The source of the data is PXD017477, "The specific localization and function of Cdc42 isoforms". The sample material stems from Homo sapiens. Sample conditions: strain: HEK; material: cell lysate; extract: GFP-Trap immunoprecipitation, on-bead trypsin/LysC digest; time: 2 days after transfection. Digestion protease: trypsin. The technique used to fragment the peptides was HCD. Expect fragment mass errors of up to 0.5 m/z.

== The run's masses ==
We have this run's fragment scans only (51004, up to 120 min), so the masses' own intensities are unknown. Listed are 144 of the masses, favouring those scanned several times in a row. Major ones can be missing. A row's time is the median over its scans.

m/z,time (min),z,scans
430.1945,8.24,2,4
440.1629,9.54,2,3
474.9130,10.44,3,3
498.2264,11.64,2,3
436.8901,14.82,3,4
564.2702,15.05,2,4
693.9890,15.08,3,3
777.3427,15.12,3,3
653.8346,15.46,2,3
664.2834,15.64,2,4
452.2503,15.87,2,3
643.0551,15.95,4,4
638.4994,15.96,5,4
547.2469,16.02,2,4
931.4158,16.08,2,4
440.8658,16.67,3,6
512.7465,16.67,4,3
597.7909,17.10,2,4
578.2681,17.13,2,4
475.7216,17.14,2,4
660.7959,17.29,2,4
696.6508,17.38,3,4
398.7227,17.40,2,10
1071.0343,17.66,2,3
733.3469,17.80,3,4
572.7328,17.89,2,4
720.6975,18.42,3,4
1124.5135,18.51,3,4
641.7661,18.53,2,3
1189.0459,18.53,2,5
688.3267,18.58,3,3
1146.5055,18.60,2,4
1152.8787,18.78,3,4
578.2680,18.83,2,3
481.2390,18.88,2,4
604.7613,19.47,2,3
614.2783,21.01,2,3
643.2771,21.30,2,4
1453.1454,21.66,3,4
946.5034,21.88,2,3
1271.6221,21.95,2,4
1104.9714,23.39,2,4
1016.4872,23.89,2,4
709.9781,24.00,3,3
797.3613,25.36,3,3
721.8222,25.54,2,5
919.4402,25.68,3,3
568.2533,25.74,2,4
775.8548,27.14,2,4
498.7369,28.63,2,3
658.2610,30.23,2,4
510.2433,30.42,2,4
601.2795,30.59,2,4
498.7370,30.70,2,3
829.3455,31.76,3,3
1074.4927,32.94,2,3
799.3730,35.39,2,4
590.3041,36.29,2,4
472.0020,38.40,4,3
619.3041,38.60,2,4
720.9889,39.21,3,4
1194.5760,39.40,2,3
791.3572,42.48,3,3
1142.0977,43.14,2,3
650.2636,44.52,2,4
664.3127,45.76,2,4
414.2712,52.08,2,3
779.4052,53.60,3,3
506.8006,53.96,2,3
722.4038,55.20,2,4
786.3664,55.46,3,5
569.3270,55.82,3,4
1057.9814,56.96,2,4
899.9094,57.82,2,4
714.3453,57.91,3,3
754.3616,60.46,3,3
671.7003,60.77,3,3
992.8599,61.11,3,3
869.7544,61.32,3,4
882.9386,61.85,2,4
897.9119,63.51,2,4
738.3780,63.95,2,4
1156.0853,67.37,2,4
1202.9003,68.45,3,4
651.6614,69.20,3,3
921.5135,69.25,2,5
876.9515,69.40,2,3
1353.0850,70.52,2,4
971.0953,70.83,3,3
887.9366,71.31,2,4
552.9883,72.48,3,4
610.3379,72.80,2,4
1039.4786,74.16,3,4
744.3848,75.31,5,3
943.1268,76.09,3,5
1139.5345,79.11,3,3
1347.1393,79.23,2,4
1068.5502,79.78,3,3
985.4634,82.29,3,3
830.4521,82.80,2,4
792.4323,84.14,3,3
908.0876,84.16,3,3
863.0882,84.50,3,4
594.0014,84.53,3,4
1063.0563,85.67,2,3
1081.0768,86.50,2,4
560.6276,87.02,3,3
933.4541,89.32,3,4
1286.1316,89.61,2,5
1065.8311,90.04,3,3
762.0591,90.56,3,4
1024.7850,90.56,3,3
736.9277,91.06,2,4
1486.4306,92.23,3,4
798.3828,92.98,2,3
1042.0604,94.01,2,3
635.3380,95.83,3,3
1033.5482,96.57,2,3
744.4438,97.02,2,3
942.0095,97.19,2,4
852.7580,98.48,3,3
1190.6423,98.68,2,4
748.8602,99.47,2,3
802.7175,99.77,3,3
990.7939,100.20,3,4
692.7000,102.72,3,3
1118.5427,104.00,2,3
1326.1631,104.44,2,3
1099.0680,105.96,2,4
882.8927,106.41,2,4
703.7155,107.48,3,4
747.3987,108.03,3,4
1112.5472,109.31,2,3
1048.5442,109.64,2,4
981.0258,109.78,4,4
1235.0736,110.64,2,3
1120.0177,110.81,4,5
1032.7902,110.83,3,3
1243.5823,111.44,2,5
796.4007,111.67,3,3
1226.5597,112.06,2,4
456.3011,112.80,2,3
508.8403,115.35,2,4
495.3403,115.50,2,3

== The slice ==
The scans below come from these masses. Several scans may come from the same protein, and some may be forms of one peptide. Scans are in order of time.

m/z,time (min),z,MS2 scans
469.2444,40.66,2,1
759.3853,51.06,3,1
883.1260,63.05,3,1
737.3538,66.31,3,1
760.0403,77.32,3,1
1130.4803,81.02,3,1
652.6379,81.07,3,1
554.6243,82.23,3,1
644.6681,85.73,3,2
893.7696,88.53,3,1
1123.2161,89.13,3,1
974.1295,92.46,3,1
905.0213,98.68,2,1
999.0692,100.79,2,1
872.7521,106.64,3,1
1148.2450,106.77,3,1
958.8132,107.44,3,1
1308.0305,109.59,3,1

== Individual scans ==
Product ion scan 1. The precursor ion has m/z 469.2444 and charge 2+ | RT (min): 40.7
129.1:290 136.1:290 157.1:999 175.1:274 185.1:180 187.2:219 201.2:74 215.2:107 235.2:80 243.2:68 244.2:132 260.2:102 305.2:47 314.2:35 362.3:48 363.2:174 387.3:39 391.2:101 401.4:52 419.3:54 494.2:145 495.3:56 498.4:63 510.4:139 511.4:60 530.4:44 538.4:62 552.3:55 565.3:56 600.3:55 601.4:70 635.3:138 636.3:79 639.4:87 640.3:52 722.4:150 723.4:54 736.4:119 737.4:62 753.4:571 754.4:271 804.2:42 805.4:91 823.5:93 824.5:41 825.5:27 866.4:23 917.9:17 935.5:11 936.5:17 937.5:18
Peaks accounted for:
y2 +LK 260.2
y3 +C 363.2
y4 +F 510.4
y5 +E 639.4
y6 +N 753.4
y7 +I 866.4
b2 +AI 185.1
y1-18 129.1
y2-17 243.2
y6-17 736.4
a2 157.1
y4 isotope 511.4
y6-17 isotope 737.4
y6 isotope 754.4
Candidate: AINEFCLK
Conf.: 0.90
From: Proton-coupled zinc antiporter SLC30A9, mitochondrial (SLC30A9, Q6PML9)

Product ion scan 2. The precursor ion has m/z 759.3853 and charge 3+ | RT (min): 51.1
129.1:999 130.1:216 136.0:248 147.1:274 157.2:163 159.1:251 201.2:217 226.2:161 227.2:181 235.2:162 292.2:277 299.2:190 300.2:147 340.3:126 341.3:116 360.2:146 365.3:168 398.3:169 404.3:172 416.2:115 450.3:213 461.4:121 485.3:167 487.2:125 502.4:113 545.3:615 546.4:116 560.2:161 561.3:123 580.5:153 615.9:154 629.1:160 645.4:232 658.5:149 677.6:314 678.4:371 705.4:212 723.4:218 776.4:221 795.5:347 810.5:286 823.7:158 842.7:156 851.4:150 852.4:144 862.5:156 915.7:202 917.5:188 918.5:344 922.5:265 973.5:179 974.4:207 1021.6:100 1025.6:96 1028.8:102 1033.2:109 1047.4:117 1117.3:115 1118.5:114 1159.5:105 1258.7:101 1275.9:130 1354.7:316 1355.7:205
Peaks accounted for:
y1 +K 147.1
y5 545.3
y6 +I 658.5
y7 +H 795.5
y7^2 398.3
y12 1354.7
b2 +YK 292.2
b9 851.4
b10 +A 922.5
y1-18 129.1
imm. Y 136.0
y5 isotope 546.4
y12 isotope 1355.7
Candidate: YKGGTCAVAAPFDTVHIPEATK
Conf.: 0.90
From: tRNA (uracil-5-)-methyltransferase homolog A (TRMT2A, Q8IZ69)

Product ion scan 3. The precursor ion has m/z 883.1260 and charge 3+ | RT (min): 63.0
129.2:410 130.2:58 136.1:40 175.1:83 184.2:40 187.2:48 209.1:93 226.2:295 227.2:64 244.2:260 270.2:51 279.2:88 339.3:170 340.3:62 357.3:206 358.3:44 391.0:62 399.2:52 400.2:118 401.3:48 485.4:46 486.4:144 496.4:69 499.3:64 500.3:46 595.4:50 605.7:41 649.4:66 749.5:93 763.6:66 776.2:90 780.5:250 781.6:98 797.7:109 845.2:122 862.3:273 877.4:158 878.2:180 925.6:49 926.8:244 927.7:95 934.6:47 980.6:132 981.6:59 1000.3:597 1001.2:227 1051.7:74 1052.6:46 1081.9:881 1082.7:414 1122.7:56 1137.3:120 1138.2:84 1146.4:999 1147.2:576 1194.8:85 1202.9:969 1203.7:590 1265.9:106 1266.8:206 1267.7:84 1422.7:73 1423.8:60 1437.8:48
Peaks accounted for:
y1 +R 175.1
y4 +HLA 496.4
y5 +V 595.4
y7 +GQ 780.5
y9 +SI 980.6
y10 +A 1051.7
y11 +A 1122.7
y15^2 797.7
y16^2 +E 862.3
y17^2 +E 926.8
y18^2 +F 1000.3
y19^2 +Y 1081.9
y20^2 +E 1146.4
y21^2 +L 1202.9
y22^2 +K 1266.8
y22^3 845.2
b2 +DK 244.2
b3 +L 357.3
b4 +E 486.4
b5 +Y 649.4
b15^2 878.2
b16^2 +I 934.6
y20-18^2 1137.3
b2-18 226.2
b3-18 339.3
precursor-18^3 877.4
imm. Y 136.1
b3 isotope 358.3
y7 isotope 781.6
y9 isotope 981.6
y10 isotope 1052.6
Candidate: DKLEYFEERPFAAASIGQVHLAR
Conf.: 0.99
From: Atypical kinase COQ8A, mitochondrial (COQ8A, Q8NI60)

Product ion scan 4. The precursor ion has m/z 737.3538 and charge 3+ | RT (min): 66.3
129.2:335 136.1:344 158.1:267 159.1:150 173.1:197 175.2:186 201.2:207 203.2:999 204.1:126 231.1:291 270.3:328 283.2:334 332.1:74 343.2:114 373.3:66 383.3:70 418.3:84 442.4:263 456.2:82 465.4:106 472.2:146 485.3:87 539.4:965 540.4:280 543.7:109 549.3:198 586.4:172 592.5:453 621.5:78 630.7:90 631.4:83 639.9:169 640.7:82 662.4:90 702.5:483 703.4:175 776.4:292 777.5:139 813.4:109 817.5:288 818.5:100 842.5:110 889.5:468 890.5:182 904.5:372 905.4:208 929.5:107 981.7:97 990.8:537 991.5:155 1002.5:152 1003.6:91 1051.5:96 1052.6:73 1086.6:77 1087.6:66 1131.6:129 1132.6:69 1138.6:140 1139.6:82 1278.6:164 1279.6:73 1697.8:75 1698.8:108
Peaks accounted for:
y1 +R 175.2
y3^2 +LG 173.1
y4 +P 442.4
y5 +P 539.4
y5^2 270.3
y6 +Y 702.5
y7 +D 817.5
y8 +S 904.5
y9 +F 1051.5
y10 +S 1138.6
y15 1697.8
y18^2 +PGK 990.8
b2 +MV 231.1
b9^2 472.2
y1-17 158.1
a2 203.2
a5 485.3
y18-18^2 or b18-17^2 981.7
imm. Y 136.1
y5 isotope 540.4
y6 isotope 703.4
y7 isotope 818.5
y8 isotope 905.4
y9 isotope 1052.6
y10 isotope 1139.6
Candidate: MVPGKPMCVESFSDYPPLGR
Conf.: 0.90
From: Elongation factor 1-alpha 1 (EEF1A1, P68104) (or a close relative)

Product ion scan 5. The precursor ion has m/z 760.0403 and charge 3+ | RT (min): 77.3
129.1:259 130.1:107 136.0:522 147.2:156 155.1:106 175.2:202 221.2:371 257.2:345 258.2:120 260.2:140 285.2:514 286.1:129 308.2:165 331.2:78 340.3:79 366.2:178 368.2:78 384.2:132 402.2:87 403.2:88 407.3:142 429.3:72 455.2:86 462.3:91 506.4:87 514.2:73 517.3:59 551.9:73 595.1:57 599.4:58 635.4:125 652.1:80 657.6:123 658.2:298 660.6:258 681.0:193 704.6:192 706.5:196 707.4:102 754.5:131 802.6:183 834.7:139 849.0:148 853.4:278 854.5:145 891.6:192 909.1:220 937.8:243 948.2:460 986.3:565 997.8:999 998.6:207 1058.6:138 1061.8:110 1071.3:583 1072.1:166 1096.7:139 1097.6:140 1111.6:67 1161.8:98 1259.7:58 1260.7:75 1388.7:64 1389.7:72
Peaks accounted for:
y1 +K 147.2
y2 +L 260.2
y3 +F 407.3
y4 +V 506.4
y5 +E 635.4
y6 +A 706.5
y7 +F 853.4
y9 +NE 1096.7
y10 +Y 1259.7
y11 +E 1388.7
y13^2 +SK 802.6
y15^2 +NV 909.1
y16^2 +G 937.8
y17^2 +P 986.3
b2 +YG 221.2
b3 +S 308.2
b5 +PG 462.3
y1-18 129.1
b13-18^2 704.6
imm. Y 136.0
y6 isotope 707.4
y7 isotope 854.5
Candidate: YGSPGNVSKEYNEFAEVFLK
Conf.: 0.99
From: Importin-7 (IPO7, O95373)

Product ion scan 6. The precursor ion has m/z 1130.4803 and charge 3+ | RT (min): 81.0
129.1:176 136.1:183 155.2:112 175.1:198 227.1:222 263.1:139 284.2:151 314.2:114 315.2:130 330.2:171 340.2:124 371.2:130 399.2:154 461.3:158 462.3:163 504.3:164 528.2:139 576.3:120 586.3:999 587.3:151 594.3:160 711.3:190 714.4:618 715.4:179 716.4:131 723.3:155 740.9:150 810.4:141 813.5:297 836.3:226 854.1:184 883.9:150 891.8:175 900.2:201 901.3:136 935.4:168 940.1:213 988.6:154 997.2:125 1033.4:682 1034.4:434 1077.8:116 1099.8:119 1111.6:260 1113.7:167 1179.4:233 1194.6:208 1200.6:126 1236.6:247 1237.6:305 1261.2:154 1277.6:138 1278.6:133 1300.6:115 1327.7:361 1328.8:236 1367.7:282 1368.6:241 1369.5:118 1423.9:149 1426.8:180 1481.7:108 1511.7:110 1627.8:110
Peaks accounted for: no assignments
Candidate: unidentified

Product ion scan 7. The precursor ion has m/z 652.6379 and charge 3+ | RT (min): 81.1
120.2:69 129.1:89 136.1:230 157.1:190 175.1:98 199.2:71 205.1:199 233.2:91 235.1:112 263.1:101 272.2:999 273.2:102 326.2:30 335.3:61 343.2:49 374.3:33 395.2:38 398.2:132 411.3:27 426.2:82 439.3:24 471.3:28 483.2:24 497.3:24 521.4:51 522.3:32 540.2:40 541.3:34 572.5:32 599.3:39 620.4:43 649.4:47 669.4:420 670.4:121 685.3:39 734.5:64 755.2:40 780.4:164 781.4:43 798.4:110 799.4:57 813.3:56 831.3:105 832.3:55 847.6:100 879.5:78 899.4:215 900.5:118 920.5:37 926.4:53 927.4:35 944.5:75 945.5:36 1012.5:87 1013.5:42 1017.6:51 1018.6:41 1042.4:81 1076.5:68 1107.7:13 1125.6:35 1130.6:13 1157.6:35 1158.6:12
Peaks accounted for:
y1 +R 175.1
y2 +P 272.2
y6 669.4
y6^2 335.3
y7 +E 798.4
y8 +T 899.4
y9 +L 1012.5
y10 +I 1125.6
b2 +TM 233.2
b5 +GFC 540.2
b7 +YQ 831.3
b8 +I 944.5
y1-18 157.1
y7-18 780.4
b6-18 685.3
b7-18 813.3
b8-18 926.4
a2 205.1
imm. F 120.2
imm. Y 136.1
y6 isotope 670.4
y7 isotope 799.4
b7 isotope 832.3
y8 isotope 900.5
b8-18 isotope 927.4
b8 isotope 945.5
y9 isotope 1013.5
Candidate: TMGFCYQILTEPNADPR
Conf.: 0.90
From: Importin-7 (IPO7, O95373)

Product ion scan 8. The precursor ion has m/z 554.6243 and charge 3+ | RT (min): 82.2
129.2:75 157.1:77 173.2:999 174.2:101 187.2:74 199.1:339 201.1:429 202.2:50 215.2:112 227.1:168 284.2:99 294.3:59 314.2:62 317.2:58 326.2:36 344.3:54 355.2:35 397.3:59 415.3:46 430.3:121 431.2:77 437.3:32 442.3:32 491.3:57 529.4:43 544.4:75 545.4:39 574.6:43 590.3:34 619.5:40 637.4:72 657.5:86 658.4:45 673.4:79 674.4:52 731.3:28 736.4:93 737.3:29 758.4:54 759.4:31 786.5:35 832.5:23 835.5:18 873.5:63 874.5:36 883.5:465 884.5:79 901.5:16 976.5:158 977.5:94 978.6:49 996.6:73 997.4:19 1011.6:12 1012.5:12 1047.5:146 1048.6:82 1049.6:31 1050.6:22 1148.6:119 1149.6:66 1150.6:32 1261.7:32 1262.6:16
Peaks accounted for:
y2 +HK 284.2
y4 +LF 544.4
y5 +E 673.4
y6 +I 786.5
y7 +S 873.5
y7^2 437.3
y8 +C 976.5
y9 +A 1047.5
y10 +T 1148.6
y11 +L 1261.7
y13^2 +AE 731.3
b2 +SL 201.1
b14^2 758.4
y1-18 129.2
a2 173.2
y7 isotope 874.5
y8 isotope 977.5
y9 isotope 1048.6
y10 isotope 1149.6
y11 isotope 1262.6
Candidate: SLAELTACSIELFHK
Conf.: 0.90
From: Protein FAM114A2 (FAM114A2, Q9NRY5)

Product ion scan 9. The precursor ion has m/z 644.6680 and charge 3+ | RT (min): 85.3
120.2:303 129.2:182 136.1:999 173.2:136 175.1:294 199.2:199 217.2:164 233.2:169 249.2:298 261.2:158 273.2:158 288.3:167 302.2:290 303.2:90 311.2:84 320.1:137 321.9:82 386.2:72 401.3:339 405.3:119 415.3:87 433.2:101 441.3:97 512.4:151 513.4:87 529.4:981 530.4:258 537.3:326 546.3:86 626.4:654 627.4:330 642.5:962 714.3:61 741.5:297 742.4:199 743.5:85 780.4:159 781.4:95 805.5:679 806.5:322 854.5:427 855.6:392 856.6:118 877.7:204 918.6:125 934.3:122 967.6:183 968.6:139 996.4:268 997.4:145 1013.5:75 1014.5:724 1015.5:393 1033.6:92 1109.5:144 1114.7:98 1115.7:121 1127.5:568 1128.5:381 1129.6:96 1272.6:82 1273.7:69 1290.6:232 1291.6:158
Peaks accounted for:
y1 +R 175.1
y2 +I 288.3
y3 +I 401.3
y4 +Q 529.4
y5 +I 642.5
y5^2 321.9
y6 +Y 805.5
y7 +L 918.6
y8 +D 1033.6
b8 1014.5
b9 +L 1127.5
b10 +Y 1290.6
y4-17 512.4
b4-18 546.3
b6-18 780.4
b7-18^2 441.3
b8-18 996.4
b9-18 1109.5
b10-18 1272.6
imm. F 120.2
imm. Y 136.1
y4 isotope 530.4
b6-18 isotope 781.4
y6 isotope 806.5
b8-18 isotope 997.4
b8 isotope 1015.5
b9 isotope 1128.5
b10-18 isotope 1273.7
b10 isotope 1291.6
Candidate: EYDRSFTDLYIQIIR
Conf.: 0.99
From: Atypical kinase COQ8A, mitochondrial (COQ8A, Q8NI60)

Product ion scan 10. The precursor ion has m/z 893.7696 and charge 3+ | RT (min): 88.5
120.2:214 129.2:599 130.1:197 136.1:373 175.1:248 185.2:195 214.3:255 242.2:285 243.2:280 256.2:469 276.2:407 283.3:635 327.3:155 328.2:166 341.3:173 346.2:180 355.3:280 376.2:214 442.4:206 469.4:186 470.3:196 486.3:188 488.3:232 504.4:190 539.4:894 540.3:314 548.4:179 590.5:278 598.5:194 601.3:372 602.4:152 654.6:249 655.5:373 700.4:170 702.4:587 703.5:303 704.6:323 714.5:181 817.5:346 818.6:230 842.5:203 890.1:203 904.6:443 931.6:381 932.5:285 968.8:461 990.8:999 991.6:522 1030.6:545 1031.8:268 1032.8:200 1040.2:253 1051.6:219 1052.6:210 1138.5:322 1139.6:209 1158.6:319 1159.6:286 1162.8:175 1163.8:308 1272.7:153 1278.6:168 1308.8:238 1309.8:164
Against scan 4, the neutral mass is about 469.25 Da heavier. The peaks in common include that scan's y4, y5, y6, y7, y8, y9, y10 and y18^2. Shifted by that mass: scan 4's b2 to 700.4 (b7 here).
Peaks accounted for:
y1 +R 175.1
y4 +PLG 442.4
y5 +P 539.4
y6 +Y 702.4
y7 +D 817.5
y8 +S 904.6
y9 +F 1051.6
y10 +S 1138.5
y18^2 990.8
y19^2 +V 1040.2
b3 +AAI 256.2
b4 +V 355.3
b5 +D 470.3
b6 +M 601.3
b7 +V 700.4
y2-18 214.3
y3-17 328.2
y3-18 or a4 327.3
imm. F 120.2
imm. Y 136.1
y5 isotope 540.3
b6 isotope 602.4
y6 isotope 703.5
y7 isotope 818.6
y10 isotope 1139.6
Candidate: AAIVDMVPGKPMCVESFSDYPPLGR
Conf.: 0.90
From: Elongation factor 1-alpha 1 (EEF1A1, P68104) (or a close relative)

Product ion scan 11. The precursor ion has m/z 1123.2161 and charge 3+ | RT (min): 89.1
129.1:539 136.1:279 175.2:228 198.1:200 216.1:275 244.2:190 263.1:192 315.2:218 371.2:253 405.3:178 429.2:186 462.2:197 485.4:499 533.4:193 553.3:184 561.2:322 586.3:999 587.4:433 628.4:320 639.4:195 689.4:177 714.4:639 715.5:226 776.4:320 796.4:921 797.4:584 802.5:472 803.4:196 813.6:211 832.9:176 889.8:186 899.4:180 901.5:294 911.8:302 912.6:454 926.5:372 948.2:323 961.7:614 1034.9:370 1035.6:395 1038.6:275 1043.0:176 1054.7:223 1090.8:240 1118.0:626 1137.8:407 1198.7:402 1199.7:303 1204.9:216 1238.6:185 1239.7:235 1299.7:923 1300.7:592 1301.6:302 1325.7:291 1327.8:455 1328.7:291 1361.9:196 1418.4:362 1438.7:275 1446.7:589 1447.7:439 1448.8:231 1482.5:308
Peaks accounted for:
y1 +R 175.2
y5 639.4
y11 1299.7
y12 +F 1446.7
y15^2 +NHV 899.4
y23^2 1418.4
y24^2 +K 1482.5
y25^3 +Y 1043.0
b3 +KIY 405.3
b4 +K 533.4
b6 +DQ 776.4
b14^2 911.8
b15^2 +V 961.7
b16^2 +F 1034.9
b23^3 948.2
b19-18^2 1204.9
imm. Y 136.1
y12 isotope 1447.7
Candidate: KIYKDQMEYMLQNHVFPLFSSELGYMR
Conf.: 0.90
From: Importin-7 (IPO7, O95373)

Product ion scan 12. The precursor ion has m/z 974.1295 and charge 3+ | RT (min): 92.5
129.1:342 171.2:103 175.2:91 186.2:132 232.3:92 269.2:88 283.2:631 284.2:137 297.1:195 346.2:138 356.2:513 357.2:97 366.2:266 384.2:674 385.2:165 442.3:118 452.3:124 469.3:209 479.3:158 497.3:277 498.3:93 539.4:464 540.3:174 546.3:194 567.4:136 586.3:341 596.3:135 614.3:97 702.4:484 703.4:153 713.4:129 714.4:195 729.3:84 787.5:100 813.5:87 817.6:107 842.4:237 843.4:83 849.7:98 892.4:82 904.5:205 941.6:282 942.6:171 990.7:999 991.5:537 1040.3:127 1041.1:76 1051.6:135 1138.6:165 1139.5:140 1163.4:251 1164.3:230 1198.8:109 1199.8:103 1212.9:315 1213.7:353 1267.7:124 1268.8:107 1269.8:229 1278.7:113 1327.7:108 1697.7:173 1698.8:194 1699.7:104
Peaks accounted for:
y1 +R 175.2
y2 +G 232.3
y4 +PL 442.3
y5 +P 539.4
y6 +Y 702.4
y7 +D 817.6
y8 +S 904.5
y9 +F 1051.6
y10 +S 1138.6
y11 +E 1267.7
y15 1697.7
y15^2 849.7
y18^2 +PGK 990.7
y19^2 +V 1040.3
y21^2 +DM 1163.4
y22^2 +V 1212.9
b5 384.2
b6 +I 497.3
b7 +V 596.3
b9 +DM 842.4
b10 +V 941.6
b18^2 892.4
b5-18 366.2
b6-18 479.3
a6 469.3
a5 or b8^2 356.2
b5 isotope 385.2
b6 isotope 498.3
y5 isotope 540.3
y6 isotope 703.4
b9 isotope 843.4
b10 isotope 942.6
y10 isotope 1139.5
y11 isotope 1268.8
y15 isotope 1698.8
Candidate: SGD[-18.0106]AAIVDMVPGKPMCVESFSDYPPLGR
Conf.: 0.25
Not ruled out: S[-18.0106]GDAAIVDMVPGKPMCVESFSDYPPLGR (prob. 0.15)
From: Elongation factor 1-alpha 1 (EEF1A1, P68104) (or a close relative), if the peptide is right

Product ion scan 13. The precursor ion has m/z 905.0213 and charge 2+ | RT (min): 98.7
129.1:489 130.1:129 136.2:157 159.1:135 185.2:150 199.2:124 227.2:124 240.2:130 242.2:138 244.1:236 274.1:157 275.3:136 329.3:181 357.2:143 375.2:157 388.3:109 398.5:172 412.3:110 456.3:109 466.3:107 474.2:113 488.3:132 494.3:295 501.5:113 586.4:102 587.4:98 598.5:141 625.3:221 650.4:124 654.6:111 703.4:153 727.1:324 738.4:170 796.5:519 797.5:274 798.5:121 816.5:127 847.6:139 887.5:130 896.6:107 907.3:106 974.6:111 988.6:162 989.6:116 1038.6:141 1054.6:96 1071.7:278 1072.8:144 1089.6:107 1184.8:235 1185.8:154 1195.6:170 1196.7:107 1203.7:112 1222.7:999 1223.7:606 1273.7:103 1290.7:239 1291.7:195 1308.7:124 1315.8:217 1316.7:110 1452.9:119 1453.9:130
Peaks accounted for:
y3 +LKK 388.3
y4 +L 501.5
y10 1071.7
y11 +I 1184.8
y12 +M 1315.8
y13 +H 1452.9
y13^2 727.1
y16^2 +GAL 847.6
b3 +DGA 244.1
b4 +L 357.2
b5 +H 494.3
b6 +M 625.3
b7 +I 738.4
b12 1195.6
b12^2 598.5
b13 +I 1308.7
y1-18 129.1
y7-18 796.5
y10-17 1054.6
b13-18 1290.7
a5 466.3
y10 isotope 1072.8
y11 isotope 1185.8
b12 isotope 1196.7
b13-18 isotope 1291.7
y12 isotope 1316.7
y13 isotope 1453.9
Candidate: DGALHMIGSLAEILLKK
Conf.: 0.99
From: Importin-7 (IPO7, O95373)

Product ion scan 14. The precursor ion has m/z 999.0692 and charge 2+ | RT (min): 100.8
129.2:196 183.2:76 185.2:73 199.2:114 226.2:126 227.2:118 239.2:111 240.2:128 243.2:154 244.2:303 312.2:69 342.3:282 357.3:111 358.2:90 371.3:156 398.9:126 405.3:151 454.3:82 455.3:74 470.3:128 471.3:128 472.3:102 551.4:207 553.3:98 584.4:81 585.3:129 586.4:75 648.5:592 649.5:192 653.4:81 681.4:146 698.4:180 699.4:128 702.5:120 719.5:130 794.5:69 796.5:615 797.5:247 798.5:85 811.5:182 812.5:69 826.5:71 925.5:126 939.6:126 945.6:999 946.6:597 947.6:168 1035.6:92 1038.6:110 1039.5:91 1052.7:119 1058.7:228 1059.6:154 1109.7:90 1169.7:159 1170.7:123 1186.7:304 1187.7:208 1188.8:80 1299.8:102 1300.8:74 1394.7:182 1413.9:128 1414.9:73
Peaks accounted for:
y2 +PK 244.2
y3 +I 357.3
y4 +P 454.3
y5 +P 551.4
y6 +P 648.5
y7 +A 719.5
y9 +PE 945.6
y10 +I 1058.7
y11 +Q 1186.7
y12 +I 1299.8
y13 +N 1413.9
b3 +LLD 342.3
b4 +L 455.3
b5 +E 584.4
b6 +N 698.4
b7 +I 811.5
b8 +Q 939.6
b9 +I 1052.7
y1-18 129.2
y2-18 226.2
y7-17 702.5
y11-17 1169.7
b6-17 681.4
b7-17 794.5
b9-17 1035.6
a2 199.2
y6 isotope 649.5
b7 isotope 812.5
y9 isotope 946.6
y10 isotope 1059.6
y11-17 isotope 1170.7
y11 isotope 1187.7
y12 isotope 1300.8
y13 isotope 1414.9
Candidate: LLDLENIQIPEAPPPIPK
Conf.: 0.99
From: Engulfment and cell motility protein 2 (ELMO2, Q96JJ3)

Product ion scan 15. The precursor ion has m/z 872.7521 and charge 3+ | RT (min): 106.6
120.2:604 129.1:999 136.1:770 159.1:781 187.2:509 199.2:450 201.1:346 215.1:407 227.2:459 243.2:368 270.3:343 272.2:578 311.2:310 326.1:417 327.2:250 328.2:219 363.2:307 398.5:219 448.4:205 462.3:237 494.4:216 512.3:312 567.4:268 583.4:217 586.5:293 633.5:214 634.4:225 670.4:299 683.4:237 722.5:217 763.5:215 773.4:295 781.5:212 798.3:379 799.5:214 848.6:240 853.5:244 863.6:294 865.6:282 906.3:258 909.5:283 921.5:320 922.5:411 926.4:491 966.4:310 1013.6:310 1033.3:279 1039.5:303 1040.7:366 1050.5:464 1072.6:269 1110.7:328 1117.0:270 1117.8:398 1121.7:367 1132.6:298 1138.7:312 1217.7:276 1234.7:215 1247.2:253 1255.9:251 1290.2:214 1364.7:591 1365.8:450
Peaks accounted for:
y4 512.3
y5 +A 583.4
y6 +S 670.4
y7 +Q 798.3
y8 +Q 926.4
y9 +I 1039.5
y10 +V 1138.7
y11^2 +E 634.4
y12 +P 1364.7
b3 +NTF 363.2
b4 +V 462.3
b9 1050.5
y1-18 129.1
imm. F 120.2
imm. Y 136.1
imm. W 159.1
y12 isotope 1365.8
Candidate: NTFVGTPFWMAPEVIQQSAYDSK
Conf.: 0.99
From: Serine/threonine-protein kinase 26 (STK26, Q9P289)

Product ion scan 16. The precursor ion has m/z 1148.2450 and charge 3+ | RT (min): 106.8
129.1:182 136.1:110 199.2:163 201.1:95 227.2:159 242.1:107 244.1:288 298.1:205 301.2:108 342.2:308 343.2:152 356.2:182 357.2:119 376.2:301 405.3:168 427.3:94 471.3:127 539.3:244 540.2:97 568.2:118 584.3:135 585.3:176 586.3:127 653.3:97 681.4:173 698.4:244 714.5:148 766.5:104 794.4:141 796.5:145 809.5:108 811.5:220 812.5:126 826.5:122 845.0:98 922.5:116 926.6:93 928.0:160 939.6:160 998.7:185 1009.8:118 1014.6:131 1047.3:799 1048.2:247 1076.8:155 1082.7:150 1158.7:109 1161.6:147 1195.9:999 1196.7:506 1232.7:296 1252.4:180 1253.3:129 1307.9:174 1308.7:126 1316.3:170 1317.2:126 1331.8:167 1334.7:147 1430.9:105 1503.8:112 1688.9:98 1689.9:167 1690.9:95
Peaks accounted for:
y3 +HYG 376.2
y4 +Y 539.3
y11 1334.7
y13^2 +KE 796.5
y14 +P 1688.9
y14^2 845.0
y17^2 +PPI 998.7
y18^2 +P 1047.3
y19^2 +A 1082.7
y21^2 +PE 1195.9
y22^2 +I 1252.4
y23^2 +Q 1316.3
b2 +LL 227.2
b3 +D 342.2
b5 +LE 584.3
b6 +N 698.4
b7 +I 811.5
b8 +Q 939.6
b6-17 681.4
b7-17 794.4
b8-17 922.5
b12-18 1331.8
a2 199.2
a4 427.3
imm. Y 136.1
y4 isotope 540.2
b7 isotope 812.5
Candidate: LLDLENIQIPEAPPPIPKEPSSYDFVYHYG with an M+1 precursor
Conf.: 0.85
From: Engulfment and cell motility protein 2 (ELMO2, Q96JJ3)

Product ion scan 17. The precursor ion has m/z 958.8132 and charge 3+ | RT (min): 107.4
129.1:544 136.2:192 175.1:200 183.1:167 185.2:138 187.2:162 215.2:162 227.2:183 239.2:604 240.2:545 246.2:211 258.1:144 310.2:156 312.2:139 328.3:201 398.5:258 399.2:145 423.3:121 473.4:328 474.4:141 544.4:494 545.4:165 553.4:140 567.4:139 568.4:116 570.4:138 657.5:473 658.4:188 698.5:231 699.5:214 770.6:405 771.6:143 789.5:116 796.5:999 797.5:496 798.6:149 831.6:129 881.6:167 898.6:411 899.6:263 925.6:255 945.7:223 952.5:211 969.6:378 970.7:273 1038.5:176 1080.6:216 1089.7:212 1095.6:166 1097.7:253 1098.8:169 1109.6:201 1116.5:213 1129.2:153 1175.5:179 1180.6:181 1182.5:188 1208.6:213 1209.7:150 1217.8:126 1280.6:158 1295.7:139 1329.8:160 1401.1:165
Peaks accounted for:
y1 +R 175.1
y2 +A 246.2
y4 +NL 473.4
y5 +A 544.4
y6 +L 657.5
y7 +L 770.6
y8 +Q 898.6
y9 +A 969.6
y10 +Q 1097.7
y12 +CE 1329.8
y22^2 1217.8
b2 +LL 227.2
b3 +T 328.3
b5 +LE 570.4
b6 +Q 698.5
b10 1095.6
b20^2 1109.6
b3-18 310.2
b4-18 423.3
b12-18 1295.7
y8-17 or y16-18^2 881.6
y4 isotope 474.4
y5 isotope 545.4
y6 isotope 658.4
y7 isotope 771.6
y8 isotope 899.6
y9 isotope 970.7
y10 isotope 1098.8
Candidate: LLTLEQPQGDSMMTCEQAQLLANLAR
Conf.: 0.90
From: Catechol O-methyltransferase domain-containing protein 1 (COMTD1, Q86VU5)

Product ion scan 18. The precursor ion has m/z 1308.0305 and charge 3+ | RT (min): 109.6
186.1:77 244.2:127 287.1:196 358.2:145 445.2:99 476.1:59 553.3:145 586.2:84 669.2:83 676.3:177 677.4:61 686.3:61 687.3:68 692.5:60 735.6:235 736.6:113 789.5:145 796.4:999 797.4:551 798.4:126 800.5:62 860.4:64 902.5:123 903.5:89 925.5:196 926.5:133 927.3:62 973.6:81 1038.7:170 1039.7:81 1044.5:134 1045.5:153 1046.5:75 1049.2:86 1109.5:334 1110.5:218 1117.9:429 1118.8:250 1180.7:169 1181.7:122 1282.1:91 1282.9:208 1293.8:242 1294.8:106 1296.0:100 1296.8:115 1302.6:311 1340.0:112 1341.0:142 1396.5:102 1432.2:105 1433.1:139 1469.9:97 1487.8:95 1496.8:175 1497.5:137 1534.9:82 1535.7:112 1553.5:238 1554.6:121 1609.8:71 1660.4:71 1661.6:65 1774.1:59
Peaks accounted for:
y12 1469.9
y12^2 735.6
y19^2 1117.9
y23^2 1340.0
y24^2 +L 1396.5
y25^2 +A 1432.2
y26^2 +E 1496.8
y28^2 +LL 1609.8
y29^2 +T 1660.4
b3 +DGN 287.1
b4 +A 358.2
b5 +S 445.2
b7-17 586.2
b8-18 686.3
b8-17 687.3
b9-17 800.5
b22-18^2 1109.5
a8 676.3
a10 902.5
Candidate: DGNASGTTLLEALDCILPPTRPTDKPLRLPLQDVYK with an M+1 precursor
Conf.: 0.15
Not ruled out: DGNASGTTLLEALDCILPPTRPTDKPLRLPLQ[+0.9840]DVYK (prob. 0.10)
From: Elongation factor 1-alpha 1 (EEF1A1, P68104) (or a close relative), if the peptide is right

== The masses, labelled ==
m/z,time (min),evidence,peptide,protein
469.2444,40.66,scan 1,AINEFCLK,SLC30A9
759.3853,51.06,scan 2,YKGGTCAVAAPFDTVHIPEATK,TRMT2A
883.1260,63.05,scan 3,DKLEYFEERPFAAASIGQVHLAR,COQ8A
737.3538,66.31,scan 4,MVPGKPMCVESFSDYPPLGR,EEF1A1 (or a close relative)
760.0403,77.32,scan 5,YGSPGNVSKEYNEFAEVFLK,IPO7
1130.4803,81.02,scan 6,unknown,-
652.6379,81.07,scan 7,TMGFCYQILTEPNADPR,IPO7
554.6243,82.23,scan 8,SLAELTACSIELFHK,FAM114A2
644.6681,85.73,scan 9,EYDRSFTDLYIQIIR,COQ8A
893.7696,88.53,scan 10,AAIVDMVPGKPMCVESFSDYPPLGR,EEF1A1 (or a close relative)
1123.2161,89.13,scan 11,KIYKDQMEYMLQNHVFPLFSSELGYMR,IPO7
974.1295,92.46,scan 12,SGD[-18.0106]AAIVDMVPGKPMCVESFSDYPPLGR (only a guess),"EEF1A1 (or a close relative), if the peptide is right"
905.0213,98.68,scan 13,DGALHMIGSLAEILLKK,IPO7
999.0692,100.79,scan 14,LLDLENIQIPEAPPPIPK,ELMO2
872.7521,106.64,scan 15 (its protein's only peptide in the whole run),NTFVGTPFWMAPEVIQQSAYDSK,STK26 (rests on one peptide)
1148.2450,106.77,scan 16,LLDLENIQIPEAPPPIPKEPSSYDFVYHYG with an M+1 precursor,ELMO2
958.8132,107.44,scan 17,LLTLEQPQGDSMMTCEQAQLLANLAR,COMTD1
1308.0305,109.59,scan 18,DGNASGTTLLEALDCILPPTRPTDKPLRLPLQDVYK with an M+1 precursor (only a guess),"EEF1A1 (or a close relative), if the peptide is right"

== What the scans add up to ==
- Scans 3 and 9: 2 peptides of Atypical kinase COQ8A, mitochondrial (COQ8A, Q8NI60). These scans cover residues 326-348 and 513-527 of its 647 residues.
- Scans 4 and 10: 2 peptides of Elongation factor 1-alpha 1 (EEF1A1, P68104). These scans cover residues 399-423 of its 462 residues. Each could also come from a close relative. Scans 12 and 18 may belong here too.
- Scans 5, 7, 11 and 13: 4 peptides of Importin-7 (IPO7, O95373). These scans cover residues 275-294, 411-427 and 430-473 of its 1038 residues.
- Scans 14 and 16: 2 peptides of Engulfment and cell motility protein 2 (ELMO2, Q96JJ3). These scans cover residues 691-720 of its 720 residues.